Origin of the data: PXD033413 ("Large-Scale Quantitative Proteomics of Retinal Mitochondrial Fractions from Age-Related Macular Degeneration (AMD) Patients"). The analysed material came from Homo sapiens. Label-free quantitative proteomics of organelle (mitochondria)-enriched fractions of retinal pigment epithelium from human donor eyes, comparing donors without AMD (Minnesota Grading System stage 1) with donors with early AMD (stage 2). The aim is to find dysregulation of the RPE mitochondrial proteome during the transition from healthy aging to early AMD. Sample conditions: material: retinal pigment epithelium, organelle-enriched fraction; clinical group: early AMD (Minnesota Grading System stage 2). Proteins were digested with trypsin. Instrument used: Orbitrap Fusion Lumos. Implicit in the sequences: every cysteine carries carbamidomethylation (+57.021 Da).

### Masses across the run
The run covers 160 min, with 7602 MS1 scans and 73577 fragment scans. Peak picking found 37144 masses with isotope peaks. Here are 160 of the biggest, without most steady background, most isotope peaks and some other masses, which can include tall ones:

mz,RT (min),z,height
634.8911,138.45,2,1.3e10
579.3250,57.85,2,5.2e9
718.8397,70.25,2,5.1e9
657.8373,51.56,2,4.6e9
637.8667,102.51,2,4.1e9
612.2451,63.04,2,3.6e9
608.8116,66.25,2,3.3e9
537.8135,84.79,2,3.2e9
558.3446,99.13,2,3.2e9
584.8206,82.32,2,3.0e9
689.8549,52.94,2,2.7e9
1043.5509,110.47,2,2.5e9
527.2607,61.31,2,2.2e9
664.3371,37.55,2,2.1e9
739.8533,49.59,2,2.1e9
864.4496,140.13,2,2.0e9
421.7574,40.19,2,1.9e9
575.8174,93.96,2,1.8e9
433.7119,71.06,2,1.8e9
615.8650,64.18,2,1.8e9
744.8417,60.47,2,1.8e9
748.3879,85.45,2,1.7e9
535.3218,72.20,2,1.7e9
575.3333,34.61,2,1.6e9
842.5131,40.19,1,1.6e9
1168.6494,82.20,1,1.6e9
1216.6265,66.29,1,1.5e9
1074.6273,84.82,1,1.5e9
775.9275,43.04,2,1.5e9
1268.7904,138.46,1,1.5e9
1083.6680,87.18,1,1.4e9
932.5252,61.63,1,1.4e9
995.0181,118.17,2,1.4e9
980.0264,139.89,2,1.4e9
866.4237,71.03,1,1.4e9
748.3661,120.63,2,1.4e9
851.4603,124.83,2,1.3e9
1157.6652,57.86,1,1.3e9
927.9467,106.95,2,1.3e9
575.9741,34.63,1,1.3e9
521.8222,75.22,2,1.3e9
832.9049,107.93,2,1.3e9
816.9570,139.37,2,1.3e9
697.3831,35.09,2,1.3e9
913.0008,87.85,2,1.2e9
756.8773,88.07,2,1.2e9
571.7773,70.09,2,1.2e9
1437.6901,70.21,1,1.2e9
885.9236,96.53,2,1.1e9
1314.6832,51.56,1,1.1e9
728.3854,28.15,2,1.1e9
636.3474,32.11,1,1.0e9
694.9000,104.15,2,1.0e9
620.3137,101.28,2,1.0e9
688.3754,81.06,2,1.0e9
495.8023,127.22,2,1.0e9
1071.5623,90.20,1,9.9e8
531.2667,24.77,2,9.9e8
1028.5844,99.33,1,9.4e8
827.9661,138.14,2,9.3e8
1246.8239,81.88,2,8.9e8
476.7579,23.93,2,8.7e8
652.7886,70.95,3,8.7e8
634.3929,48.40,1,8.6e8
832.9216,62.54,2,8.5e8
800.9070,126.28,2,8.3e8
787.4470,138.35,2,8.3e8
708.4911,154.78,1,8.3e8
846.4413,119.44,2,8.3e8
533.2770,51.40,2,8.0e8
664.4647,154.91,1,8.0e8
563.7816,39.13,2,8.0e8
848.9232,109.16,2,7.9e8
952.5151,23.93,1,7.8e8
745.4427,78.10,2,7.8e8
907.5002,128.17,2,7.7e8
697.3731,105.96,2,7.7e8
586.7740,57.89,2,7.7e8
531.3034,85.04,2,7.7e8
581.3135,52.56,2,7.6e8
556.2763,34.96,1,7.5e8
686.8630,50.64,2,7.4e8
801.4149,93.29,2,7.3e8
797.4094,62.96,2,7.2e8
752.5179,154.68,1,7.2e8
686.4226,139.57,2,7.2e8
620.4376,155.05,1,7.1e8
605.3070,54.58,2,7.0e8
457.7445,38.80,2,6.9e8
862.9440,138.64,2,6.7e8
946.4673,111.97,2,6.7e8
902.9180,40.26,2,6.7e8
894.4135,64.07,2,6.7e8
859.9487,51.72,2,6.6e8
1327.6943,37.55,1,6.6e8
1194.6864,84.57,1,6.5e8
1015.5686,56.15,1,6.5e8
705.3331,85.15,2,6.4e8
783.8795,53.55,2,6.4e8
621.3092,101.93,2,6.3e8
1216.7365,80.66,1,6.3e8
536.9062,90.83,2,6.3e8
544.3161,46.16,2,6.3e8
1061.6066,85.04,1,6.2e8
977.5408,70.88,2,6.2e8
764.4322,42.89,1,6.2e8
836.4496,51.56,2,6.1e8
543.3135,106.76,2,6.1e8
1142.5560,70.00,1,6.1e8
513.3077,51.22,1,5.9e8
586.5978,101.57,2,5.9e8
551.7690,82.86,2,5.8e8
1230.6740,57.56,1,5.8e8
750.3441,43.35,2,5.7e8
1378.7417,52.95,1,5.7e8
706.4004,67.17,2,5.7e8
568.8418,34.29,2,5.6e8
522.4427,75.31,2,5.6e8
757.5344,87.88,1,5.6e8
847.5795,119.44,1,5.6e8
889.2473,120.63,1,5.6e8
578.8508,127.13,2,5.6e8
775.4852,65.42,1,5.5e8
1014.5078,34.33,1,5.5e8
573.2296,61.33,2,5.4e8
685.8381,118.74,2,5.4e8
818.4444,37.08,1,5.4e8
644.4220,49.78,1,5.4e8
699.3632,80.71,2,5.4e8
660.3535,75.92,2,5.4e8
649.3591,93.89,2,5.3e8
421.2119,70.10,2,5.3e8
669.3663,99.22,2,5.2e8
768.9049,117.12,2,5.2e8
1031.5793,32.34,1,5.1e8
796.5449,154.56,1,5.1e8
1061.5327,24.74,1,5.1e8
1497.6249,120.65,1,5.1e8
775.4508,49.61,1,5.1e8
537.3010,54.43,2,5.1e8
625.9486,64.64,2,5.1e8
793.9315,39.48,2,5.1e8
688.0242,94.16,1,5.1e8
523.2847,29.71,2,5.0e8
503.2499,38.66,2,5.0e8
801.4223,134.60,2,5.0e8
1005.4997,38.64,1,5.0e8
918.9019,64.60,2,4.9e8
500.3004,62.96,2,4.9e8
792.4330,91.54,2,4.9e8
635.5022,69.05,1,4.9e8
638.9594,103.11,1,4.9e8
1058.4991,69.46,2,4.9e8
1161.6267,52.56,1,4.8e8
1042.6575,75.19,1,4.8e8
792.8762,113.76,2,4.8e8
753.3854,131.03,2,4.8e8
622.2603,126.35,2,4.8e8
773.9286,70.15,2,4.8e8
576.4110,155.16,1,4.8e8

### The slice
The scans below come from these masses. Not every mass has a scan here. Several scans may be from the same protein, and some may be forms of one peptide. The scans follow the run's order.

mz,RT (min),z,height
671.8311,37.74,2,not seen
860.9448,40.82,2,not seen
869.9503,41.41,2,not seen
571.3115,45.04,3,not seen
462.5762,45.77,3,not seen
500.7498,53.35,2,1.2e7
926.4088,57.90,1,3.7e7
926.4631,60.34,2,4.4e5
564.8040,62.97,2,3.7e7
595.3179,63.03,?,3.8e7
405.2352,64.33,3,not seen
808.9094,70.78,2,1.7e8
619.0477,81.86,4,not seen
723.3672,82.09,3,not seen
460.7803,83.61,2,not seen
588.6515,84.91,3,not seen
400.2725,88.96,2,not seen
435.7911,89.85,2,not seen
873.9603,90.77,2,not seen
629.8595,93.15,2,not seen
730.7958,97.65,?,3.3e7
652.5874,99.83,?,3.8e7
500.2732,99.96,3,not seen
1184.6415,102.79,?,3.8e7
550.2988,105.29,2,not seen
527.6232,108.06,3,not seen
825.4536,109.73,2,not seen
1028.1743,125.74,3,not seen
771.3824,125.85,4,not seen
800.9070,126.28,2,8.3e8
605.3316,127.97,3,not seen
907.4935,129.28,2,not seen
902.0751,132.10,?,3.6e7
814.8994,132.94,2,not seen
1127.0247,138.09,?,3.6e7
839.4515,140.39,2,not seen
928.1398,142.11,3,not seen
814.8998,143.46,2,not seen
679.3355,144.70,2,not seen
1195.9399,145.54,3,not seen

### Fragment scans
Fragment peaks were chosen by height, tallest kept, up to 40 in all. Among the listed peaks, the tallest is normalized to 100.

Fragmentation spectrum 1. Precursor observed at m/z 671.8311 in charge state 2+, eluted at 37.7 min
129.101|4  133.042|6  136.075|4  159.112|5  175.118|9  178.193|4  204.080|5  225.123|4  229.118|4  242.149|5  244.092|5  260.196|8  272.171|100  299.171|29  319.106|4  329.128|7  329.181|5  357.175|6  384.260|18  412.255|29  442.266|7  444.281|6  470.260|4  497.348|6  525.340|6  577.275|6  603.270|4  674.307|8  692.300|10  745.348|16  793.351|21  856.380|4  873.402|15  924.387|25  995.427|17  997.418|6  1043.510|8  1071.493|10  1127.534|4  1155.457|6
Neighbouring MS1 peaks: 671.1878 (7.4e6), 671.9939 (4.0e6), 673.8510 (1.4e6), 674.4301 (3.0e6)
Peak annotations: 175.118: y_1 +R, 272.171: y_2 +P, 603.270: y_5 +SED, 674.307: y_6 +A, 745.348: y_7 +A, 873.402: y_8 +Q, 1043.510: y_10 +GL, 229.118: b_2 +LN[Deamidated], 357.175: b_4 +AG, 470.260: b_5 +L, 1071.493: b_11, 856.380: y_8-NH3, 329.181: a_4, 442.266: a_5, 242.149: internal LQ, 244.092: internal N[Deamidated]AG, 299.171: internal GLQ
Candidate: LN[Deamidated]AGLQAASEDPR (98%)
Source protein: Retinol-binding protein 3 (RBP3, P10745)

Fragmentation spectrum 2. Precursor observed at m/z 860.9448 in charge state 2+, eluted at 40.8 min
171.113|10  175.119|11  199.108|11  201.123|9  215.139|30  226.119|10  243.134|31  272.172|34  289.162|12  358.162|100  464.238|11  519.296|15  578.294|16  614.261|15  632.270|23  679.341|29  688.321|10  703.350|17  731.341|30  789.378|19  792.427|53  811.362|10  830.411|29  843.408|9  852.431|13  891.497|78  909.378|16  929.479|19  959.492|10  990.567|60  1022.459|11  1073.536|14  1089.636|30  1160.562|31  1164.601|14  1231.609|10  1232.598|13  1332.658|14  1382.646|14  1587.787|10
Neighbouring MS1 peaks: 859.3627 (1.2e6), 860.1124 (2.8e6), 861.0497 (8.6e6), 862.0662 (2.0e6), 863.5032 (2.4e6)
Peak annotations: 175.119: y_1 +R, 578.294: y_5, 679.341: y_6 +T, 792.427: y_7 +L, 891.497: y_8 +V, 990.567: y_9 +V, 1089.636: y_10 +V, 632.270: b_6, 731.341: b_7 +V, 830.411: b_8 +V, 929.479: b_9 +V, 614.261: b_6-H2O, 703.350: a_7, 215.139: internal LT, 226.119: internal D[Dehydrated]K
Candidate: YGAD[Dehydrated]KDVVVLTSSQTR (20%); or YGADKD[Dehydrated]VVVLTSSQTR (20%); or anything else (60%)
Positional isomers that this scan does not fully resolve.
Source protein: Retinol-binding protein 3 (RBP3, P10745), if the peptide is right

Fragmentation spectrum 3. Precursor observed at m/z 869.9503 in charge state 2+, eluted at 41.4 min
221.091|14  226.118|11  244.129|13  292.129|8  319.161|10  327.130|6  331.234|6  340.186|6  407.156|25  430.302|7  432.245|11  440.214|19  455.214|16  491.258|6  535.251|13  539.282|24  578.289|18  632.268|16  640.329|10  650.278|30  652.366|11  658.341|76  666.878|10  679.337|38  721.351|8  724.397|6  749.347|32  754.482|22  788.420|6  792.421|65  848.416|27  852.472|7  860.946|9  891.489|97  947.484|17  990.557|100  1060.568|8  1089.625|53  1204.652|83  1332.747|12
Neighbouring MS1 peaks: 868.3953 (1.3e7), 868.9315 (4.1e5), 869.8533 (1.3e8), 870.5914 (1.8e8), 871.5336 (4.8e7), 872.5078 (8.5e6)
Peak annotations: 491.258: y_4, 578.289: y_5 +S, 679.337: y_6 +T, 792.421: y_7 +L, 891.489: y_8 +V, 990.557: y_9 +V, 1089.625: y_10 +V, 1204.652: y_11 +D, 1332.747: y_12 +K, 666.878: y_12++, 724.397: y_13++ +D, 788.420: y_15++ +GA, 221.091: b_2 +YG, 292.129: b_3 +A, 407.156: b_4 +D, 535.251: b_5 +K, 650.278: b_6 +D, 749.347: b_7 +V, 848.416: b_8 +V, 947.484: b_9 +V, 1060.568: b_10 +L, 632.268: b_6-H2O, 721.351: a_7, 860.946: precursor-H2O++, 244.129: internal DK
Candidate: YGADKDVVVLTSSQTR (99%)
Source protein: Retinol-binding protein 3 (RBP3, P10745)

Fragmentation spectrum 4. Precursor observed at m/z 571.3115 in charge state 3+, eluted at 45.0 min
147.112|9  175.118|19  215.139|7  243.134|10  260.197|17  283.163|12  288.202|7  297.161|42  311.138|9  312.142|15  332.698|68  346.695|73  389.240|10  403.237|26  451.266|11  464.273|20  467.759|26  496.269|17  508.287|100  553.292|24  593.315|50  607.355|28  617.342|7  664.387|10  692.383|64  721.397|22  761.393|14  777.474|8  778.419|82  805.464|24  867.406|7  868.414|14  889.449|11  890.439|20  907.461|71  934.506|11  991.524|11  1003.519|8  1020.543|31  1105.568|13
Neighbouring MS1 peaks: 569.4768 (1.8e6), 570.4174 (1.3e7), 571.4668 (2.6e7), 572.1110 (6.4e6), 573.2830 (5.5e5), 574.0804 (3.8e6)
Peak annotations: 175.118: y_1 +R, 288.202: y_2 +L, 451.266: y_3 +Y, 508.287: y_4 +G, 607.355: y_5 +V, 721.397: y_6 +N, 778.419: y_7 +G, 907.461: y_8 +E, 1020.543: y_9 +L, 464.273: b_4, 593.315: b_5 +E, 297.161: b_5++, 692.383: b_6 +V, 346.695: b_6++, 805.464: b_7 +L, 403.237: b_7++, 934.506: b_8 +E, 467.759: b_8++, 991.524: b_9 +G, 496.269: b_9++, 1105.568: b_10 +N, 553.292: b_10++, 761.393: y_7-NH3, 889.449: y_8-H2O, 890.439: y_8-NH3, 1003.519: y_9-NH3, 664.387: a_6, 777.474: a_7, 215.139: internal LE-CO, 243.134: internal LE
Candidate: GLRHEVLEGNVGYLR (99%)
Source protein: Retinol-binding protein 3 (RBP3, P10745)

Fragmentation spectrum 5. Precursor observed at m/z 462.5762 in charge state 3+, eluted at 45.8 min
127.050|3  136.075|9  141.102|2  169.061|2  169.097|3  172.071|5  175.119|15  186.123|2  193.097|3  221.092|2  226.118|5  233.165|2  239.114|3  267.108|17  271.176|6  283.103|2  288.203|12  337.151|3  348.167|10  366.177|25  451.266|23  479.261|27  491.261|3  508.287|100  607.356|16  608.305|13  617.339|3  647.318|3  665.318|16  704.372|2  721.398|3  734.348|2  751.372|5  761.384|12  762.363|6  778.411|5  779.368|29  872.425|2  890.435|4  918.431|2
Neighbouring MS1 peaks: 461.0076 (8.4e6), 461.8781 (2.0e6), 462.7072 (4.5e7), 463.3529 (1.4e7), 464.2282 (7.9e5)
Against scan 4, this peptide measures about 326.21 Da lighter. The peaks in common include that scan's y_1, y_2, y_3, y_4, y_5 and y_6. Shifted by that mass: scan 4's b_5 to 267.108 (b_2 here), b_6 to 366.177 (b_3 here), b_7 to 479.261 (b_4 here), b_8 to 608.305 (b_5 here), b_9 to 665.318 (b_6 here).
Peak annotations: 175.119: y_1 +R, 288.203: y_2 +L, 451.266: y_3 +Y, 508.287: y_4 +G, 607.356: y_5 +V, 721.398: y_6 +N, 267.108: b_2 +HE, 366.177: b_3 +V, 479.261: b_4 +L, 608.305: b_5 +E, 665.318: b_6 +G, 779.368: b_7 +N, 271.176: y_2-NH3, 491.261: y_4-NH3, 704.372: y_6-NH3, 890.435: y_8-NH3, 348.167: b_3-H2O, 647.318: b_6-H2O, 918.431: b_9-NH3, 239.114: a_2, 751.372: a_7, 172.071: internal GN, 193.097: internal GY-CO, 221.092: internal GY, 136.075: Imm-Y
Candidate: HEVLEGNVGYLR (99%)
Source protein: Retinol-binding protein 3 (RBP3, P10745)

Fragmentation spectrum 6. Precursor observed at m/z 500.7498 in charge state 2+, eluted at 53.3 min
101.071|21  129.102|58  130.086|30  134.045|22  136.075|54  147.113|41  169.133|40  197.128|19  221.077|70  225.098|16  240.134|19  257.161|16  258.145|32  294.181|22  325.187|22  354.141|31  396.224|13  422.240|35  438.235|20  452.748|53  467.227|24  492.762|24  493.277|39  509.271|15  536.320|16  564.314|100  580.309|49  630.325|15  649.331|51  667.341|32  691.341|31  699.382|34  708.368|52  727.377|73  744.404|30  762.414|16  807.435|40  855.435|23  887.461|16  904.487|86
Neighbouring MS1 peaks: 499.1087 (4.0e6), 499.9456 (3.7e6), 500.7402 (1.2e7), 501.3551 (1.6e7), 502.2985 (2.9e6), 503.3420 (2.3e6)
Peak annotations: 134.045: y_1 +D, 221.077: y_2 +S, 225.098: b_2 +SH, 354.141: b_3 +E, 467.227: b_4 +I, 580.309: b_5 +L, 667.341: b_6 +S, 649.331: b_6-H2O, 762.414: b_7-H2O, 493.277: internal HEIL
Candidate: SHEILSISD (99%)
Source protein: Retinol-binding protein 3 (RBP3, P10745)

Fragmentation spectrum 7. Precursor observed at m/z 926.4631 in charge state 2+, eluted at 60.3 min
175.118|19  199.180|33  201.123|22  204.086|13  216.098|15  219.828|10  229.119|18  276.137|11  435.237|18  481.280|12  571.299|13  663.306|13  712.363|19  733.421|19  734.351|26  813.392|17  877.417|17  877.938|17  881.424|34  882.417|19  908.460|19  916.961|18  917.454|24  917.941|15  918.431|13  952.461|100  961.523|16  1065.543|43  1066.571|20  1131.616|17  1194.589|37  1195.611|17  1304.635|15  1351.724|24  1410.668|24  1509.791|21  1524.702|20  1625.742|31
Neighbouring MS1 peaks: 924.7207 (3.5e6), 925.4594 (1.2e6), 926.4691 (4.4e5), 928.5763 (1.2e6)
Peak annotations: 175.118: y_1 +R, 571.299: y_5, 734.351: y_6 +Y, 881.424: y_7 +F, 952.461: y_8 +A, 1065.543: y_9 +I, 1194.589: y_10 +E, 1410.668: y_12 +SE, 1524.702: y_13 +N, 1625.742: y_14 +T, 199.180: a_2, 917.454: precursor-H2O++, 917.941: precursor-NH3++, 216.098: internal TN
Candidate: LITNSEEIAFYNGN[Ammonia-loss]KR (35%); or LITNSEEIAFYN[Ammonia-loss]GNKR (35%); or anything else (30%)
Positional isomers that this scan does not fully resolve.
Source protein: ATP-binding cassette sub-family D member 3 (ABCD3, P28288), if the peptide is right

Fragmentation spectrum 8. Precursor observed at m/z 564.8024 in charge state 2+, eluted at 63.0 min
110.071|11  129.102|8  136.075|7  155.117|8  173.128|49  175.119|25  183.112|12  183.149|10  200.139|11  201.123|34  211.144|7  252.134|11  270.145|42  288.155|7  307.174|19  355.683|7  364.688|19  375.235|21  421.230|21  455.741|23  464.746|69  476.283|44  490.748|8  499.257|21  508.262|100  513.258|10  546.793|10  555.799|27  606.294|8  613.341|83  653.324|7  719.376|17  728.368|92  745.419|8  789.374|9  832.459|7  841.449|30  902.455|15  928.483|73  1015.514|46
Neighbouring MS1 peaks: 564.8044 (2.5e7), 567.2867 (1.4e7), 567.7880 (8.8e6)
Peak annotations: 175.119: y_1 +R, 375.235: y_3 +SI, 476.283: y_4 +T, 613.341: y_5 +H, 307.174: y_5++, 728.368: y_6 +D, 364.688: y_6++, 841.449: y_7 +L, 421.230: y_7++, 928.483: y_8 +S, 464.746: y_8++, 1015.514: y_9 +S, 508.262: y_9++, 201.123: b_2 +LS, 288.155: b_3 +S, 653.324: b_6 +LDH, 355.683: y_6-H2O++, 455.741: y_8-H2O++, 499.257: y_9-H2O++, 183.112: b_2-H2O, 270.145: b_3-H2O, 173.128: a_2, 555.799: precursor-H2O++, 110.071: Imm-H
Candidate: LSSLDHTSIR (99%)
Source protein: Cytochrome c1, heme protein, mitochondrial (CYC1, P08574)

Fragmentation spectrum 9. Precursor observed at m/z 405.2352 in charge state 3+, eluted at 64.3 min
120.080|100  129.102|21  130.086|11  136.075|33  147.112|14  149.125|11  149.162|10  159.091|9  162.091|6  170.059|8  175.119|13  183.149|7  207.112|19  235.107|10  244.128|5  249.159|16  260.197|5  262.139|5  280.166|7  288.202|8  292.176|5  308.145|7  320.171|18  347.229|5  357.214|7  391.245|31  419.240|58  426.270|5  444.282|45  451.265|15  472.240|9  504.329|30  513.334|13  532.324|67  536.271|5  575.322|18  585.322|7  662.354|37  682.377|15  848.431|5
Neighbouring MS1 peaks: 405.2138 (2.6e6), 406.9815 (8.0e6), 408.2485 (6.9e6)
Peak annotations: 147.112: y_1 +K, 262.139: y_2 +D, 472.240: y_4 +N[Ammonia-loss]I, 585.322: y_5 +L, 682.377: y_6 +P, 320.171: b_2 +RY, 419.240: b_3 +V, 532.324: b_4 +L, 129.102: y_1-H2O, 130.086: y_1-NH3, 244.128: y_2-H2O, 357.214: y_3-H2O, 292.176: a_2, 391.245: a_3, 504.329: a_4, 536.271: internal PLN[Ammonia-loss]ID, 136.075: Imm-Y
Candidate: RYVLPLN[Ammonia-loss]IDK (70%); or anything else (30%)
Source protein: Retinoid isomerohydrolase (RPE65, Q16518), if the peptide is right

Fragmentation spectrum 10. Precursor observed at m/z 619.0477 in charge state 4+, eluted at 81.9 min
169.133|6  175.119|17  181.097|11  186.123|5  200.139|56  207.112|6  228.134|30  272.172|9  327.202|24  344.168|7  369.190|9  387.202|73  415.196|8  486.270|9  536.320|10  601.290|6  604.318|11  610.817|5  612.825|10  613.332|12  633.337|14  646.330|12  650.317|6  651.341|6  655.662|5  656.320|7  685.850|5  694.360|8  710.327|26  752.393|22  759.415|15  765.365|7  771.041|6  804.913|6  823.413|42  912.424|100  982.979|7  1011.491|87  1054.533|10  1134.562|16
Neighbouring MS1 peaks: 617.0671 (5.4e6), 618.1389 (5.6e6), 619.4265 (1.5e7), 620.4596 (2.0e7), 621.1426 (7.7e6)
Peak annotations: 175.119: y_1 +R, 387.202: y_3 +PD, 486.270: y_4 +V, 633.337: y_5 +F, 1054.533: y_9, 612.825: y_11++ +GL, 694.360: y_12++ +Y, 982.979: y_17++, 655.662: y_17+++, 710.327: b_12++, 369.190: y_3-H2O, 752.393: y_6-H2O, 604.318: y_11-NH3++, 685.850: y_12-NH3++, 912.424: b_16-NH3++, 186.123: internal GK, 200.139: internal LN-CO, 228.134: internal LN, 613.332: y_11++ isotope
Candidate: YCGKPYT[Dehydrated]YAYGLGLNHFVPDR (35%); or anything else (65%)
Source protein: Retinoid isomerohydrolase (RPE65, Q16518), if the peptide is right

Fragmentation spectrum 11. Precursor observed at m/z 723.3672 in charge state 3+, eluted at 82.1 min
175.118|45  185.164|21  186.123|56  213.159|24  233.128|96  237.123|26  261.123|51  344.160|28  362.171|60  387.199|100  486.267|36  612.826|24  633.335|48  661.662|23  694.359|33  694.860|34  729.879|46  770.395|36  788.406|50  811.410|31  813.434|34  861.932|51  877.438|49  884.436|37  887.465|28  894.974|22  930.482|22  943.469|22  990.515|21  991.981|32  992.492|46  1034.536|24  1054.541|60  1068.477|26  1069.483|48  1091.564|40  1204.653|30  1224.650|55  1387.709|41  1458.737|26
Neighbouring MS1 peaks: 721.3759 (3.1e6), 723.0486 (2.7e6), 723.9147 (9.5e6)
Peak annotations: 175.118: y_1 +R, 387.199: y_3 +PD, 486.267: y_4 +V, 633.335: y_5 +F, 770.395: y_6 +H, 884.436: y_7 +N, 1054.541: y_9 +GL, 1224.650: y_11 +GL, 612.826: y_11++, 1387.709: y_12 +Y, 694.359: y_12++, 1458.737: y_13 +A, 729.879: y_13++, 811.410: y_14++ +Y, 861.932: y_15++ +T, 943.469: y_16++ +Y, 991.981: y_17++ +P, 661.662: y_17+++, 186.123: b_2 +GK, 233.128: internal PY-CO, 261.123: internal PY, 344.160: internal PYT-H2O, 362.171: internal PYT, 694.860: y_12++ isotope
Candidate: GKPYTYAYGLGLNHFVPDR (99%)
Source protein: Retinoid isomerohydrolase (RPE65, Q16518)

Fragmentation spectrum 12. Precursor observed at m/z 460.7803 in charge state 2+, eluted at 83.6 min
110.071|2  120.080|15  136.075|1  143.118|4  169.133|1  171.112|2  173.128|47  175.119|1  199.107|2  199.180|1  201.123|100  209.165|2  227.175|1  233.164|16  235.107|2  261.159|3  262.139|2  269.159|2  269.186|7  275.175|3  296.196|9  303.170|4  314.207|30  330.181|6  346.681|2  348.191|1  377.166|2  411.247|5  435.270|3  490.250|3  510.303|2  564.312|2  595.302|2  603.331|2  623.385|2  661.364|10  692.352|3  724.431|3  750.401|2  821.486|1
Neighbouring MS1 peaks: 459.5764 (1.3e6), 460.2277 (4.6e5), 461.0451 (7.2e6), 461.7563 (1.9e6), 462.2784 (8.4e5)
Peak annotations: 269.159: y_2 +HL, 510.303: y_4 +LQ, 623.385: y_5 +L, 724.431: y_6 +T, 821.486: y_7 +P, 411.247: y_7++, 169.133: a_2, 110.071: Imm-H
Candidate: VPTLLQHL (90%)
Source protein: Retinol-binding protein 3 (RBP3, P10745)

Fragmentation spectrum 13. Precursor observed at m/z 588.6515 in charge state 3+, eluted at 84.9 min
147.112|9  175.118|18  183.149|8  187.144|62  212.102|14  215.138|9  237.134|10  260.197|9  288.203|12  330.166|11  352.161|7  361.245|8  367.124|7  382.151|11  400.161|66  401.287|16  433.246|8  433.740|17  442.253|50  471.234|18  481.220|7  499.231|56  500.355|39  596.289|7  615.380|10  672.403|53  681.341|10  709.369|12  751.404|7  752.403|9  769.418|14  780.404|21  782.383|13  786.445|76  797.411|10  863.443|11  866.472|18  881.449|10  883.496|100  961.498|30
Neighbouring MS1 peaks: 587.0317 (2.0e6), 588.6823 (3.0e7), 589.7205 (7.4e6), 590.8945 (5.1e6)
Peak annotations: 175.118: y_1 +R, 288.203: y_2 +I, 401.287: y_3 +L, 500.355: y_4 +V, 615.380: y_5 +D, 672.403: y_6 +G, 786.445: y_7 +N, 883.496: y_8 +P, 442.253: y_8++, 400.161: b_3 +FDH, 499.231: b_4 +V, 596.289: b_5 +P, 709.369: b_6 +L, 780.404: b_7 +A, 881.449: b_8 +T, 769.418: y_7-NH3, 866.472: y_8-NH3, 433.246: y_8-H2O++, 433.740: y_8-NH3++, 382.151: b_3-H2O, 481.220: b_4-H2O, 863.443: b_8-H2O, 471.234: a_4, 752.403: a_7, 212.102: internal PN, 237.134: internal HV, 352.161: internal DHV
Candidate: FDHVPLATPNGDVLIR (99%)
Source protein: ATP-binding cassette sub-family D member 3 (ABCD3, P28288)

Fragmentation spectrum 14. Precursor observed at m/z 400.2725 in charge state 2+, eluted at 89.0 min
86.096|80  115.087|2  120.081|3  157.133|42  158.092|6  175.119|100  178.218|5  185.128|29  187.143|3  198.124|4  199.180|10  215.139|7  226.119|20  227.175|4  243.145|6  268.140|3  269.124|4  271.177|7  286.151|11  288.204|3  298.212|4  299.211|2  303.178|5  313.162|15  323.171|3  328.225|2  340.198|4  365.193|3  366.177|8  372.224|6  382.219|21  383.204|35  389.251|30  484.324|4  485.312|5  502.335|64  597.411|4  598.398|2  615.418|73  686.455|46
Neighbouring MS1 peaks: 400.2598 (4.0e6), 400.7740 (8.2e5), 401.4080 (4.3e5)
Peak annotations: 175.119: y_1 +R, 288.204: y_2 +L, 389.251: y_3 +T, 502.335: y_4 +L, 615.418: y_5 +I, 686.455: y_6 +A, 185.128: b_2 +LA, 298.212: b_3 +I, 158.092: y_1-NH3, 271.177: y_2-NH3, 372.224: y_3-NH3, 484.324: y_4-H2O, 485.312: y_4-NH3, 597.411: y_5-H2O, 299.211: y_5-H2O++, 157.133: a_2, 187.143: internal LT-CO, 199.180: internal IL-CO, 215.139: internal LT, 227.175: internal IL, 328.225: internal ILT, 86.096: Imm-L/I
Candidate: LAILTLR (99%)
Source protein: Retinol-binding protein 3 (RBP3, P10745)

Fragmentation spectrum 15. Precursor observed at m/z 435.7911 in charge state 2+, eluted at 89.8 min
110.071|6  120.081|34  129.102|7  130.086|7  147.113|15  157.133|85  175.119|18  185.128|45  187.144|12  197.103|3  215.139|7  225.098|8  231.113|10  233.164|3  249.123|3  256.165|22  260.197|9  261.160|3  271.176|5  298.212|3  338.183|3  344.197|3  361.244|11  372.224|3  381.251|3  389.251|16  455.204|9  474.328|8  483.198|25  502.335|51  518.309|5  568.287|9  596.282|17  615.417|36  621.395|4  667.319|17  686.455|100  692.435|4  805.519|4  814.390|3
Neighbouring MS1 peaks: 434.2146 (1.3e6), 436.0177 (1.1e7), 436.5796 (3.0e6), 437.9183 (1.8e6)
Relative to scan 14, this peptide measures about 71.04 Da heavier. Recurring here: that scan's y_1, y_3, y_4, y_5 and y_6. Shifted by that mass: that scan's b_2 to 256.165 (b_3 here).
Peak annotations: 175.119: y_1 +R, 389.251: y_3 +TL, 502.335: y_4 +L, 615.417: y_5 +I, 686.455: y_6 +A, 185.128: b_2 +AL, 256.165: b_3 +A, 271.176: y_2-NH3, 372.224: y_3-NH3, 157.133: a_2, 187.144: internal LT-CO, 215.139: internal LT, 298.212: internal LAI
Candidate: ALAILTLR (99%)
Source protein: Retinol-binding protein 3 (RBP3, P10745)
Looks chimeric with: EFSHIAFLTIK, 3+, precursor 435.91. Ions: 147.113: y_1, 260.197: y_2, 361.244: y_3, 474.328: y_4, 621.395: y_5, 692.435: y_6, 805.519: y_7

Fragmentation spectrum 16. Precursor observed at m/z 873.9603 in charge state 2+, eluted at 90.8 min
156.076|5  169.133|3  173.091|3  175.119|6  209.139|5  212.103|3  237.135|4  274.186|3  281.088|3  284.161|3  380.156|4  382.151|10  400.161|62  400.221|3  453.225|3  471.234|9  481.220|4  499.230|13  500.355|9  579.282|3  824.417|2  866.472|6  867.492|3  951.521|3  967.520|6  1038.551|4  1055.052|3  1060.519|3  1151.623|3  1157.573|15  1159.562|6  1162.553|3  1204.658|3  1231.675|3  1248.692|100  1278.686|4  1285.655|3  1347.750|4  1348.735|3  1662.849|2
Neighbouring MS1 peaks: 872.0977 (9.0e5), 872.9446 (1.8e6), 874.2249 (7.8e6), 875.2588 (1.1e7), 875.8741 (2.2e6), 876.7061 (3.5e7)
Relative to scan 13, the neutral mass is about 17.03 Da lighter. Shared peaks include scan 13's b_3, b_4, y_1 and y_4. Moved by the same mass: scan 13's y_8 to 866.472.
Peak annotations: 175.119: y_1 +R, 500.355: y_4 +VLI, 866.472: y_8, 967.520: y_9 +T, 1038.551: y_10 +A, 1248.692: y_12 +PL, 1347.750: y_13 +V, 400.161: b_3 +FDH, 499.230: b_4 +V, 1231.675: y_12-NH3, 382.151: b_3-H2O, 481.220: b_4-H2O, 471.234: a_4, 173.091: internal AT, 209.139: internal HV-CO, 237.135: internal HV
Candidate: FDHVPLATPN[Ammonia-loss]GDVLIR (70%); or anything else (30%)
Source protein: ATP-binding cassette sub-family D member 3 (ABCD3, P28288), if the peptide is right

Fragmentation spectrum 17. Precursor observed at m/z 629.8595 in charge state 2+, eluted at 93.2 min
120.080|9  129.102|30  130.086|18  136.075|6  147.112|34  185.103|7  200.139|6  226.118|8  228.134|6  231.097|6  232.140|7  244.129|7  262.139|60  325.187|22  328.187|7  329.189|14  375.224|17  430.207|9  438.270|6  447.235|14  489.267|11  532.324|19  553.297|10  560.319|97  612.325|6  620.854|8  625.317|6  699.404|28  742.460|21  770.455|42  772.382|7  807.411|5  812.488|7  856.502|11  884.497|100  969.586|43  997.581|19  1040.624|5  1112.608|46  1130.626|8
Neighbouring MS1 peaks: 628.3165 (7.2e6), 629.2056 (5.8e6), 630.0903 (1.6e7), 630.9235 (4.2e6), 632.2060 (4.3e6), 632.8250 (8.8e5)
Peak annotations: 147.112: y_1 +K, 262.139: y_2 +D, 375.224: y_3 +I, 489.267: y_4 +N, 699.404: y_6 +PL, 812.488: y_7 +L, 185.103: b_1 +[Formyl]-R, 447.235: b_3 +YV, 560.319: b_4 +L, 329.189: b_5++ +P, 770.455: b_6 +L, 884.497: b_7 +N, 997.581: b_8 +I, 1112.608: b_9 +D, 129.102: y_1-H2O, 130.086: y_1-NH3, 244.129: y_2-H2O, 430.207: b_3-NH3, 532.324: a_4, 742.460: a_6, 856.502: a_7, 969.586: a_8, 620.854: precursor-H2O++, 200.139: internal LN-CO, 228.134: internal LN, 325.187: internal PLN, 438.270: internal LPLN, 553.297: internal PLNID, 136.075: Imm-Y
Candidate: [Formyl]-RYVLPLNIDK (85%); or anything else (15%)
Source protein: Retinoid isomerohydrolase (RPE65, Q16518)

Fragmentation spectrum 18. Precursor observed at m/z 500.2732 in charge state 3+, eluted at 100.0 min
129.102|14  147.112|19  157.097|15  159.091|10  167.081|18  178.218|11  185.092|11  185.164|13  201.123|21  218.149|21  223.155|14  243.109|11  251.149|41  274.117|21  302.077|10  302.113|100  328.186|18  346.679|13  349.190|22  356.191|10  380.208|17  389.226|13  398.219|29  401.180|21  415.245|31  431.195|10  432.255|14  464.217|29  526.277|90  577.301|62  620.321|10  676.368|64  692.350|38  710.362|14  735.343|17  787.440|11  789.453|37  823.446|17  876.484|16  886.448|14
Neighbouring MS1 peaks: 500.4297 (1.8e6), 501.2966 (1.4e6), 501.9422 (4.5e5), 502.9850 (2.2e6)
Peak annotations: 147.112: y_1 +K, 218.149: y_2 +A, 349.190: y_3 +M, 464.217: y_4 +D, 577.301: y_5 +L, 676.368: y_6 +V, 789.453: y_7 +L, 876.484: y_8 +S, 251.149: b_2 +HL, 398.219: b_3 +F, 526.277: b_4 +Q, 710.362: b_6 +PS, 823.446: b_7 +L, 129.102: y_1-H2O, 201.123: y_2-NH3, 380.208: b_3-H2O, 692.350: b_6-H2O, 346.679: b_6-H2O++, 223.155: a_2, 157.097: internal PS-CO, 167.081: internal PS-H2O, 185.092: internal PS, 328.186: internal VLD, 431.195: internal LDMA
Candidate: HLFQPSLVLDMAK (99%)
Source protein: Retinol-binding protein 3 (RBP3, P10745)

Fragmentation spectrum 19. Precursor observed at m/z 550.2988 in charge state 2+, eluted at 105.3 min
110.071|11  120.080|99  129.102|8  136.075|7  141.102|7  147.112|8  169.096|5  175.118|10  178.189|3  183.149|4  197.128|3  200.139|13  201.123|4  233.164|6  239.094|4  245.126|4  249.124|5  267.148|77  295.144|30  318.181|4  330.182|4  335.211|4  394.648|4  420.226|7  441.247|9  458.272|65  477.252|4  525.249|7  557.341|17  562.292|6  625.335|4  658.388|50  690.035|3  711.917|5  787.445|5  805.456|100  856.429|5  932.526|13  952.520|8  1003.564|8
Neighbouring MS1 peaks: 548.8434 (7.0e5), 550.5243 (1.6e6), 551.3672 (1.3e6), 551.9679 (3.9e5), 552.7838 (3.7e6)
Peak annotations: 175.118: y_1 +R, 458.272: y_4 +PVS, 557.341: y_5 +V, 658.388: y_6 +T, 805.456: y_7 +F, 952.520: y_8 +F, 295.144: b_2 +FF, 245.126: y_2-NH3, 441.247: y_4-NH3, 787.445: y_7-H2O, 525.249: b_4-H2O, 267.148: a_2, 197.128: internal VP, 201.123: internal TV, 249.124: internal FT, 120.080: Imm-F
Candidate: FFFTVPVSR (99%)
Source protein: Retinol-binding protein 3 (RBP3, P10745)

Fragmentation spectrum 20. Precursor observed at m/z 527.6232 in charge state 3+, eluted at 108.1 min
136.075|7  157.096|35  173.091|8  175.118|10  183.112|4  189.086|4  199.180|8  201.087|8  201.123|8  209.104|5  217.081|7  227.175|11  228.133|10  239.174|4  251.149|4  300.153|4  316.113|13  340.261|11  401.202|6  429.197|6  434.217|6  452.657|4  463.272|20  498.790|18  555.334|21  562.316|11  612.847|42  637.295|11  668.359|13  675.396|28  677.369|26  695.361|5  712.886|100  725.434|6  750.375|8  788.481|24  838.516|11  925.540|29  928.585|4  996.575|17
Peak annotations: 175.118: y_1 +R, 434.217: y_3 +QM, 562.316: y_4 +K, 675.396: y_5 +L, 788.481: y_6 +I, 925.540: y_7 +H, 463.272: y_7++, 996.575: y_8 +A, 498.790: y_8++, 555.334: y_9++ +I, 612.847: y_10++ +D, 677.369: y_11++ +E, 712.886: y_12++ +A, 157.096: b_2 +GV, 228.133: b_3 +A, 668.359: y_11-H2O++, 695.361: b_13-NH3++, 173.091: internal AE-CO, 199.180: internal IL-CO, 201.087: internal AE, 209.104: internal AH, 227.175: internal IL, 251.149: internal HI, 300.153: internal VAE, 316.113: internal AED, 429.197: internal AEDI
Candidate: GVAEDIAHILKQMR (99%)
Source protein: Retinol-binding protein 3 (RBP3, P10745)

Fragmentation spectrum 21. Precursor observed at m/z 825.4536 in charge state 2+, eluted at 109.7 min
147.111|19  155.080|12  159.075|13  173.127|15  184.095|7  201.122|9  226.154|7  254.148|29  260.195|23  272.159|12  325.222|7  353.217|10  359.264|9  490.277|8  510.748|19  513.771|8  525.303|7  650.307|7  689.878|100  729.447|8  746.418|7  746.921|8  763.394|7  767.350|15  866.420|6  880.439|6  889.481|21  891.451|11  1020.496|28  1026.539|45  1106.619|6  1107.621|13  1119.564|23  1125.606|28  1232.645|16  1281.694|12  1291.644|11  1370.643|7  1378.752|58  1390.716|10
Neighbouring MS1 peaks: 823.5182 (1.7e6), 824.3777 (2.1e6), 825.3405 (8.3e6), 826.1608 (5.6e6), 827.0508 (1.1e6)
Peak annotations: 147.111: y_1 +K, 260.195: y_2 +L, 359.264: y_3 +V, 729.447: y_6 +LQE, 889.481: y_7 +C, 1026.539: y_8 +H, 513.771: y_8++, 1125.606: y_9 +V, 1281.694: y_11 +GV, 1378.752: y_12 +P, 689.878: y_12++, 746.418: y_13++ +L, 159.075: b_2 +SA, 272.159: b_3 +L, 525.303: b_6 +PGV, 1291.644: b_12, 1390.716: b_13 +V, 254.148: b_3-H2O, 155.080: internal PG, 353.217: internal PGVV, 490.277: internal PGVVH, 650.307: internal PGVVHC, 746.921: y_13++ isotope
Candidate: SALPGVVHCLQEVLK (99%)
Source protein: Retinol-binding protein 3 (RBP3, P10745)

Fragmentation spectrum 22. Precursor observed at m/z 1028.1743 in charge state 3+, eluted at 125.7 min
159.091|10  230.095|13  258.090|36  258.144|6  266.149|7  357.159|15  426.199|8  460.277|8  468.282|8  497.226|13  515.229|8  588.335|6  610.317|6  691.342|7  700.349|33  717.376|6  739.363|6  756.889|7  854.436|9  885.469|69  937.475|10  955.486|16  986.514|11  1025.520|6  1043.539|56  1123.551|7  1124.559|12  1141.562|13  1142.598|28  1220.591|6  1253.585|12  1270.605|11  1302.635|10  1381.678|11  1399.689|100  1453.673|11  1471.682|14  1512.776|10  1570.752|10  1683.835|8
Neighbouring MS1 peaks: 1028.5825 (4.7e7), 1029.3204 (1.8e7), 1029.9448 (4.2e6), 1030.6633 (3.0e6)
Peak annotations: 460.277: y_4, 588.335: y_5 +Q, 717.376: y_6 +E, 885.469: y_8 +PA, 986.514: y_9 +T, 1043.539: y_10 +G, 1142.598: y_11 +V, 1302.635: y_12 +C, 1399.689: y_13 +P, 700.349: y_13++, 1512.776: y_14 +L, 756.889: y_14++, 258.144: b_3 +SLG, 468.282: b_5 +PL, 854.436: b_10, 955.486: b_11 +T, 1141.562: b_12 +W, 1270.605: b_13 +E, 1471.682: b_16 +GSG, 1570.752: b_17 +V, 1683.835: b_18 +L, 1025.520: y_10-H2O, 1381.678: y_13-H2O, 691.342: y_13-H2O++, 937.475: b_11-H2O, 1123.551: b_12-H2O, 1253.585: b_13-NH3, 1453.673: b_16-H2O, 230.095: internal PC-CO, 258.090: internal PC, 357.159: internal PCV, 426.199: internal PAEQ, 515.229: internal PCVGT, 610.317: internal PAEQAL, 159.091: Imm-W
Candidate: SLGPLGGGSQTWEGSGVLPCVGTPAEQALEK (99%)
Source protein: Retinol-binding protein 3 (RBP3, P10745)

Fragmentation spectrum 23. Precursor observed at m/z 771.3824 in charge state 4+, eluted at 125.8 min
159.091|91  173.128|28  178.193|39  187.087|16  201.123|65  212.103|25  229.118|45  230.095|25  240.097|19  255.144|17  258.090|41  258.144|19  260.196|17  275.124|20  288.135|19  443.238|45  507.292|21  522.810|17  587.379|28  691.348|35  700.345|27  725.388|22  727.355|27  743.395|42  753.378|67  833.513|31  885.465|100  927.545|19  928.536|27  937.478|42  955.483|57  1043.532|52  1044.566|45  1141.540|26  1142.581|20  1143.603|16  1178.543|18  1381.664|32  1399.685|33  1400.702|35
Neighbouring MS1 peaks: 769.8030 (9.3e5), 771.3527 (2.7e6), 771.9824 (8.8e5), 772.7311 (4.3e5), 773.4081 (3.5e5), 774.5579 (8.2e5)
The same neutral mass as scan 22, in a different charge state and at about the same time. Shared peaks include that scan's b_3, b_11, y_8, y_10, y_13 and y_13++.
Peak annotations: 885.465: y_8, 443.238: y_8++, 1043.532: y_10 +GT, 1399.685: y_13 +PCV, 700.345: y_13++, 201.123: b_2 +SL, 258.144: b_3 +G, 955.483: b_11, 1381.664: y_13-H2O, 691.348: y_13-H2O++, 507.292: b_6-H2O, 937.478: b_11-H2O, 173.128: a_2, 230.095: internal PC-CO, 258.090: internal PC, 288.135: internal TW, 159.091: Imm-W
Candidate: SLGPLGGGSQTWEGSGVLPCVGTPAEQALEK (60%); or anything else (40%)
Source protein: Retinol-binding protein 3 (RBP3, P10745), if the peptide is right

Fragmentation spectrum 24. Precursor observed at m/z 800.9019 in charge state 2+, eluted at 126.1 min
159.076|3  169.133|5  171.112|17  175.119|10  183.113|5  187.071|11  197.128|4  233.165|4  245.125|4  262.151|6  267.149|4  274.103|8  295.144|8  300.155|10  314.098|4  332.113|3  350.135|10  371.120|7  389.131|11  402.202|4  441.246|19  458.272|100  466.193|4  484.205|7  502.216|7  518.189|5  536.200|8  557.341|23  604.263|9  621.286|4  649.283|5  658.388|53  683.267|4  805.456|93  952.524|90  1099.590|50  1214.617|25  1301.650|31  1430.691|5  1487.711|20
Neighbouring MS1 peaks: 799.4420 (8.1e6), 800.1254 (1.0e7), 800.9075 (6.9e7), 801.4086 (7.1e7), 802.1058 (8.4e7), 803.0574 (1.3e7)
Relative to scan 19, this peptide measures about 501.21 Da heavier. Recurring here: that scan's y_1, y_4, y_5, y_6, y_7 and y_8.
Peak annotations: 175.119: y_1 +R, 262.151: y_2 +S, 458.272: y_4 +PV, 557.341: y_5 +V, 658.388: y_6 +T, 805.456: y_7 +F, 952.524: y_8 +F, 1099.590: y_9 +F, 1214.617: y_10 +D, 1301.650: y_11 +S, 1430.691: y_12 +E, 1487.711: y_13 +G, 171.112: b_2 +IG, 300.155: b_3 +E, 502.216: b_5 +SD, 649.283: b_6 +F, 245.125: y_2-NH3, 441.246: y_4-NH3, 484.205: b_5-H2O, 621.286: a_6, 159.076: internal GE-CO, 169.133: internal VP-CO, 187.071: internal GE, 197.128: internal VP, 267.149: internal FF-CO, 274.103: internal GES, 295.144: internal FF, 350.135: internal SDF, 389.131: internal GESD
Candidate: IGESDFFFTVPVSR (99%)
Source protein: Retinol-binding protein 3 (RBP3, P10745)

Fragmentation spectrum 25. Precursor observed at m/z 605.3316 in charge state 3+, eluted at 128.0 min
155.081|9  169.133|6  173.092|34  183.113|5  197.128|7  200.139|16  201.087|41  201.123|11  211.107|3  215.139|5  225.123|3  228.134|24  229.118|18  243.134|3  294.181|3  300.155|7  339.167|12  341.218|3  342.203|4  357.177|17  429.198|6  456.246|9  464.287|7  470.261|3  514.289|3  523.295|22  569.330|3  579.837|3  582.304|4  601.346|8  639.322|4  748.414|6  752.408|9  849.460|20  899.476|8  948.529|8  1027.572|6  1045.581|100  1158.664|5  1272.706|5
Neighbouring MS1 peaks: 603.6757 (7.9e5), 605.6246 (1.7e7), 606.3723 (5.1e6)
Peak annotations: 294.181: y_2 +FK, 464.287: y_4 +GL, 601.346: y_5 +H, 748.414: y_6 +F, 849.460: y_7 +T, 948.529: y_8 +V, 1045.581: y_9 +P, 523.295: y_9++, 1158.664: y_10 +I, 579.837: y_10++, 1272.706: y_11 +N, 201.087: b_2 +AE, 300.155: b_3 +V, 429.198: b_4 +E, 1027.572: y_9-H2O, 514.289: y_9-H2O++, 173.092: a_2, 169.133: internal PV-CO, 183.113: internal VT-H2O, 197.128: internal PV, 200.139: internal IN-CO, 201.123: internal VT, 211.107: internal EV-H2O, 215.139: internal EI-CO, 225.123: internal EI-H2O, 228.134: internal IN, 229.118: internal EV, 243.134: internal EI, 339.167: internal EIN-H2O, 341.218: internal INI, 342.203: internal VEI, 357.177: internal EIN, 456.246: internal VEIN, 470.261: internal EINI, 582.304: internal PVTFH, 639.322: internal PVTFHG
Candidate: AEVEINIPVTFHGLFK (99%)
Source protein: Retinoid isomerohydrolase (RPE65, Q16518)

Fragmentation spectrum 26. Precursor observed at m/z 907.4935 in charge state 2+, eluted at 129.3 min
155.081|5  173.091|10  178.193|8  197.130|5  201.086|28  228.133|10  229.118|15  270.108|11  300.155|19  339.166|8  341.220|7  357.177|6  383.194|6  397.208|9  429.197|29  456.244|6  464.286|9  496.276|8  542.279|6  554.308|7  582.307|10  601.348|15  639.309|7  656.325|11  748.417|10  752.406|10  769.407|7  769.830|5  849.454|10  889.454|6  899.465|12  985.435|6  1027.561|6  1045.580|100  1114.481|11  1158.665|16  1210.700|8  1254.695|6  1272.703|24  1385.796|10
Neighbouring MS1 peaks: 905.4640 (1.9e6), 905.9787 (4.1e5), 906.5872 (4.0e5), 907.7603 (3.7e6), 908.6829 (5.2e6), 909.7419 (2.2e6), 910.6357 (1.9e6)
Same neutral mass as scan 25, in a different charge state. Shared peaks include that scan's b_4, y_4, y_5, y_6, y_7, y_9, y_10 and y_11.
Peak annotations: 464.286: y_4, 601.348: y_5 +H, 748.417: y_6 +F, 849.454: y_7 +T, 1045.580: y_9 +PV, 1158.665: y_10 +I, 1272.703: y_11 +N, 1385.796: y_12 +I, 201.086: b_2 +AE, 300.155: b_3 +V, 429.197: b_4 +E, 542.279: b_5 +I, 656.325: b_6 +N, 769.407: b_7 +I, 1027.561: y_9-H2O, 1254.695: y_11-H2O, 173.091: a_2, 197.130: internal PV, 228.133: internal IN, 229.118: internal EV, 339.166: internal EIN-H2O, 341.220: internal INI, 357.177: internal EIN, 456.244: internal VEIN
Candidate: AEVEINIPVTFHGLFK (99%)
Source protein: Retinoid isomerohydrolase (RPE65, Q16518)

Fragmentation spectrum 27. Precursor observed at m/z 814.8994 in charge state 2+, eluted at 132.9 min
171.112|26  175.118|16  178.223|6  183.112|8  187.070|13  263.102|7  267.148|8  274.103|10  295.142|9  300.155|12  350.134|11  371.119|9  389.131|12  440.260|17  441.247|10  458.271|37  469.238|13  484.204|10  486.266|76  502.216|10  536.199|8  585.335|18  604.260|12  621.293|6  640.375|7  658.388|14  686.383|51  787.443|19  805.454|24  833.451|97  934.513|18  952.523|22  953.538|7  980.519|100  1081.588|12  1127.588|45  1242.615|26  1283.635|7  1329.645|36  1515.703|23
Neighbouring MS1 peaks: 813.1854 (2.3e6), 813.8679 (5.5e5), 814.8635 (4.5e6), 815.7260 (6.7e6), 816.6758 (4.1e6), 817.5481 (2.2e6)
Compared with scan 24, this peptide measures about 28.00 Da heavier. The peaks in common include scan 24's b_2, b_3, b_5 and y_1. Moved by the same mass: scan 24's y_4 to 486.266, y_5 to 585.335, y_6 to 686.383, y_7 to 833.451, y_8 to 980.519.
Peak annotations: 175.118: y_1 +R, 486.266: y_4 +PVS[Formyl], 585.335: y_5 +V, 686.383: y_6 +T, 833.451: y_7 +F, 980.519: y_8 +F, 1127.588: y_9 +F, 1242.615: y_10 +D, 1329.645: y_11 +S, 1515.703: y_13 +GE, 171.112: b_2 +IG, 300.155: b_3 +E, 502.216: b_5 +SD, 469.238: y_4-NH3, 484.204: b_5-H2O, 187.070: internal GE, 263.102: internal DF, 267.148: internal FF-CO, 274.103: internal GES, 295.142: internal FF, 350.134: internal SDF, 389.131: internal GESD
Candidate: IGESDFFFTVPVS[Formyl]R (80%); or anything else (20%)
Source protein: Retinol-binding protein 3 (RBP3, P10745), if the peptide is right

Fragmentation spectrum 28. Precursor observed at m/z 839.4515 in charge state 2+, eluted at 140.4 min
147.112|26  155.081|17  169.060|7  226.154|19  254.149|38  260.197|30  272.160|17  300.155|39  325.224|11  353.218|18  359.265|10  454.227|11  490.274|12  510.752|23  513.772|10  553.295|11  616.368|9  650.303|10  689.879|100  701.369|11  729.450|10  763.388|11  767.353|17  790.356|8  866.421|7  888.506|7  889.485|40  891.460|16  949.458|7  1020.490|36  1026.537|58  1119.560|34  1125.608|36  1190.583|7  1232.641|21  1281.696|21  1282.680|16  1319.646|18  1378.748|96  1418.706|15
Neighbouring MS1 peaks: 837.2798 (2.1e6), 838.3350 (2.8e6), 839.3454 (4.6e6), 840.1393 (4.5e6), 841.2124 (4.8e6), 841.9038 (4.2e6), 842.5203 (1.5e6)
Relative to scan 21, the neutral mass is about 28.00 Da heavier. The peaks in common include that scan's y_6, y_7, y_8, y_8++, y_9, y_11, y_12 and y_12++. Moved by the same mass: scan 21's b_3 to 300.155, b_6 to 553.295, b_12 to 1319.646, b_13 to 1418.706.
Peak annotations: 147.112: y_1 +K, 260.197: y_2 +L, 359.265: y_3 +V, 616.368: y_5 +QE, 729.450: y_6 +L, 889.485: y_7 +C, 1026.537: y_8 +H, 513.772: y_8++, 1125.608: y_9 +V, 1281.696: y_11 +GV, 1378.748: y_12 +P, 689.879: y_12++, 300.155: b_3 +[Formyl]-SAL, 454.227: b_5 +PG, 553.295: b_6 +V, 949.458: b_9 +VHC, 1319.646: b_12 +LQE, 1418.706: b_13 +V, 169.060: b_2-H2O, 272.160: a_3, 155.081: internal PG, 254.149: internal PGV, 353.218: internal PGVV, 490.274: internal PGVVH, 650.303: internal PGVVHC
Candidate: [Formyl]-SALPGVVHCLQEVLK (50%); or S[Formyl]ALPGVVHCLQEVLK (35%)
Positional isomers that this scan does not fully resolve.
Source protein: Retinol-binding protein 3 (RBP3, P10745)

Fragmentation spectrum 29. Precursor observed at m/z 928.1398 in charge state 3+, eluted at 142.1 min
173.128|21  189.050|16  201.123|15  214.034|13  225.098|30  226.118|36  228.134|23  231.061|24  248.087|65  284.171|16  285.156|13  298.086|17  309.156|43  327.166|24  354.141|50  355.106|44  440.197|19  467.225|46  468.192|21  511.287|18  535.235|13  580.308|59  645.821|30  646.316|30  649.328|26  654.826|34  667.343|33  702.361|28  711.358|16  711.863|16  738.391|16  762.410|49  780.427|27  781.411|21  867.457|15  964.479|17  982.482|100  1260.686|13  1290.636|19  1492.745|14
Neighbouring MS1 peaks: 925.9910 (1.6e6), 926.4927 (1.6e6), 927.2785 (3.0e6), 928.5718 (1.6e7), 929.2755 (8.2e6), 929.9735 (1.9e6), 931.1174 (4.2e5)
Relative to scan 6, this peptide measures about 1781.91 Da heavier. Recurring here: scan 6's b_2, b_3, b_4, b_5 and b_6.
Peak annotations: 248.087: y_2 +ND, 535.235: y_5 +SSL, 225.098: b_2 +SH, 354.141: b_3 +E, 467.225: b_4 +I, 580.308: b_5 +L, 667.343: b_6 +S, 780.427: b_7 +I, 867.457: b_8 +S, 982.482: b_9 +D, 654.826: b_12++ +PQT, 231.061: y_2-NH3, 649.328: b_6-H2O, 762.410: b_7-H2O, 964.479: b_9-H2O, 645.821: b_12-H2O++, 646.316: b_12-NH3++, 702.361: b_13-H2O++, 173.128: internal LS-CO, 201.123: internal LS, 226.118: internal PQ, 228.134: internal VQ, 285.156: internal GVQ, 309.156: internal PQT-H2O, 327.166: internal PQT, 511.287: internal PQTLA
Candidate: SHEILSISDPQTLASVLTAGVQSSLND (99%)
Source protein: Retinol-binding protein 3 (RBP3, P10745)

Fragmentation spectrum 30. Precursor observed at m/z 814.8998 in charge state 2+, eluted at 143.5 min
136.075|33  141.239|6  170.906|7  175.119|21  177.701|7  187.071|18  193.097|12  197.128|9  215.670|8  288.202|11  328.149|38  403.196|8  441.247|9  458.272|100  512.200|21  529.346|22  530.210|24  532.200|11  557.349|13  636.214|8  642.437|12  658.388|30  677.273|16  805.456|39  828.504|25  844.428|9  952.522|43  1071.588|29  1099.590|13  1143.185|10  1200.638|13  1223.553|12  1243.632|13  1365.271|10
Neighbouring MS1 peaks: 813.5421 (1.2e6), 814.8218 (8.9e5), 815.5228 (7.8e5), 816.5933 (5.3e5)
Against scan 24, the neutral mass is about 28.00 Da heavier. Recurring here: scan 24's y_1, y_4, y_6, y_7, y_8 and y_9. Moved by the same mass: that scan's b_3 to 328.149, b_5 to 530.210, b_6 to 677.273.
Peak annotations: 175.119: y_1 +R, 458.272: y_4 +PVS, 658.388: y_6 +TV, 805.456: y_7 +F, 952.522: y_8 +F, 1099.590: y_9 +F, 328.149: b_3 +[Formyl]-IGE, 530.210: b_5 +SD, 677.273: b_6 +F, 441.247: y_4-NH3, 512.200: b_5-H2O, 187.071: internal GE, 197.128: internal VP
Candidate: [Formyl]-IGESDFFFTVPVSR (90%)
Source protein: Retinol-binding protein 3 (RBP3, P10745)

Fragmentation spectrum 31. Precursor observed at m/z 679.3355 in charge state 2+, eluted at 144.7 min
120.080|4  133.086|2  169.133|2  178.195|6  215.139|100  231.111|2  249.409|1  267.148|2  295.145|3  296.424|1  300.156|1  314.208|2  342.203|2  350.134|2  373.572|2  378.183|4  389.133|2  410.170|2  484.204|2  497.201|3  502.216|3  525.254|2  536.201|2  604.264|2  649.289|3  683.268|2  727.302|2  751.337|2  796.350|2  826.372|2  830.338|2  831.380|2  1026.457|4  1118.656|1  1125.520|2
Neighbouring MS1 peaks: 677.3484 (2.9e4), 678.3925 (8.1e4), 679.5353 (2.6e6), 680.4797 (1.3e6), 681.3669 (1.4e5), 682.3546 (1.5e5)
Compared with scan 24, this peptide measures about 243.13 Da lighter. Recurring here: scan 24's b_3, b_5 and b_6. Moved by the same mass: scan 24's y_4 to 215.139 (y_2 here), y_5 to 314.208 (y_3 here).
Peak annotations: 215.139: y_2 +PV, 314.208: y_3 +V, 300.156: b_3 +IGE, 502.216: b_5 +SD, 649.289: b_6 +F, 796.350: b_7 +F, 484.204: b_5-H2O, 1026.457: b_9-H2O, 1125.520: b_10-H2O, 267.148: internal FF-CO, 295.145: internal FF, 350.134: internal SDF, 389.133: internal GESD, 410.170: internal DFF, 497.201: internal SDFF, 120.080: Imm-F
Candidate: IGESDFFFTVPV (99%)
Source protein: Retinol-binding protein 3 (RBP3, P10745)

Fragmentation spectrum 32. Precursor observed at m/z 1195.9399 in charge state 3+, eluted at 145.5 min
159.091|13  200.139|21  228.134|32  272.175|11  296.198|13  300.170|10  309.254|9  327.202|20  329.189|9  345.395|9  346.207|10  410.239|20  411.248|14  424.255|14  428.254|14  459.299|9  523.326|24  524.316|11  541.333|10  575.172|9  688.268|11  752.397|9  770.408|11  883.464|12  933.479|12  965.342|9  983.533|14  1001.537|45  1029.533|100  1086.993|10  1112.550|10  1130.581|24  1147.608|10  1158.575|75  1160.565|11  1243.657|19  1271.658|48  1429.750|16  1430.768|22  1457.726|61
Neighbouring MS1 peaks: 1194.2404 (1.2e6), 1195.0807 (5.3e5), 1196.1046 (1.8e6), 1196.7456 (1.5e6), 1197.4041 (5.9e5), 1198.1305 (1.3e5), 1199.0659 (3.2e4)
Peak annotations: 272.175: y_2 +PR, 329.189: y_3 +G, 1029.533: y_9, 1158.575: y_10 +E, 1271.658: y_11 +L, 1457.726: y_12 +W, 228.134: b_2 +NL, 327.202: b_3 +V, 428.254: b_4 +T, 541.333: b_5 +L, 410.239: b_4-H2O, 523.326: b_5-H2O, 200.139: a_2, 300.170: internal IW, 159.091: Imm-W
Candidate: NLVTLPNTTATAILCSDETIWLEPEVLFS[Formyl]GPR (30%); or anything else (70%)
Source protein: Retinoid isomerohydrolase (RPE65, Q16518), if the peptide is right

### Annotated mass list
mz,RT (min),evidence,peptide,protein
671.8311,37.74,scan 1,LN[Deamidated]AGLQAASEDPR,RBP3
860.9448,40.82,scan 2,YGAD[Dehydrated]KDVVVLTSSQTR (only a guess),"RBP3, if the peptide is right"
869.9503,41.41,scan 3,YGADKDVVVLTSSQTR,RBP3
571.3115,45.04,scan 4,GLRHEVLEGNVGYLR,RBP3
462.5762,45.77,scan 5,HEVLEGNVGYLR,RBP3
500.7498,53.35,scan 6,SHEILSISD,RBP3
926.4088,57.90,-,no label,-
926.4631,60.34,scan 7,LITNSEEIAFYNGN[Ammonia-loss]KR (only a guess),"ABCD3, if the peptide is right"
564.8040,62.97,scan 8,LSSLDHTSIR,CYC1
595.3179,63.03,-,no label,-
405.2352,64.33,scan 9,RYVLPLN[Ammonia-loss]IDK (uncertain),"RPE65, if the peptide is right"
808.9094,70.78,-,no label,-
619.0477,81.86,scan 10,YCGKPYT[Dehydrated]YAYGLGLNHFVPDR (only a guess),"RPE65, if the peptide is right"
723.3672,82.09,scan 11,GKPYTYAYGLGLNHFVPDR,RPE65
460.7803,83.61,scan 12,VPTLLQHL,RBP3
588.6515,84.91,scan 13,FDHVPLATPNGDVLIR,ABCD3
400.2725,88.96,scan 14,LAILTLR,RBP3
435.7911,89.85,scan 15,ALAILTLR,RBP3
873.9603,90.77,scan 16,FDHVPLATPN[Ammonia-loss]GDVLIR (uncertain),"ABCD3, if the peptide is right"
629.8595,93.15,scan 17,[Formyl]-RYVLPLNIDK,RPE65
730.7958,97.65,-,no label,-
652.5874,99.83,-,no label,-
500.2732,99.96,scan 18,HLFQPSLVLDMAK,RBP3
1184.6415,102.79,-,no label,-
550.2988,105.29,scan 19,FFFTVPVSR,RBP3
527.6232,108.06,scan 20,GVAEDIAHILKQMR,RBP3
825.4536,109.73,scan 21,SALPGVVHCLQEVLK,RBP3
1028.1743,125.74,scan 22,SLGPLGGGSQTWEGSGVLPCVGTPAEQALEK,RBP3
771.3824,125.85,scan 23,SLGPLGGGSQTWEGSGVLPCVGTPAEQALEK (uncertain),"RBP3, if the peptide is right"
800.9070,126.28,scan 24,IGESDFFFTVPVSR,RBP3
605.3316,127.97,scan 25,AEVEINIPVTFHGLFK,RPE65
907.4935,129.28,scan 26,AEVEINIPVTFHGLFK,RPE65
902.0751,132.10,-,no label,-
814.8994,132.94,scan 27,IGESDFFFTVPVS[Formyl]R (uncertain),"RBP3, if the peptide is right"
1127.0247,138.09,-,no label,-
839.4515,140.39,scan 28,[Formyl]-SALPGVVHCLQEVLK (site uncertain),RBP3
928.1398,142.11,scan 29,SHEILSISDPQTLASVLTAGVQSSLND,RBP3
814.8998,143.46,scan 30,[Formyl]-IGESDFFFTVPVSR,RBP3
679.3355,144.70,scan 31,IGESDFFFTVPV,RBP3
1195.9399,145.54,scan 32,NLVTLPNTTATAILCSDETIWLEPEVLFS[Formyl]GPR (only a guess),"RPE65, if the peptide is right"

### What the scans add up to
- Scans 1, 3, 4, 5, 6, 12, 14, 15, 18, 19, 20, 21, 22, 24, 28, 29, 30 and 31: 16 peptides of Retinol-binding protein 3 (RBP3, P10745). These scans cover residues 21-33, 58-84, 120-134, 221-250, 271-338, 347-354 and 372-384 of its 1247 residues. Scans 2, 23 and 27 may belong here too.
- Scans 11, 17, 25 and 26: 3 peptides of Retinoid isomerohydrolase (RPE65, Q16518). These scans cover residues 367-376, 428-446 and 516-531 of its 533 residues. Scans 9, 10 and 32 may belong here too.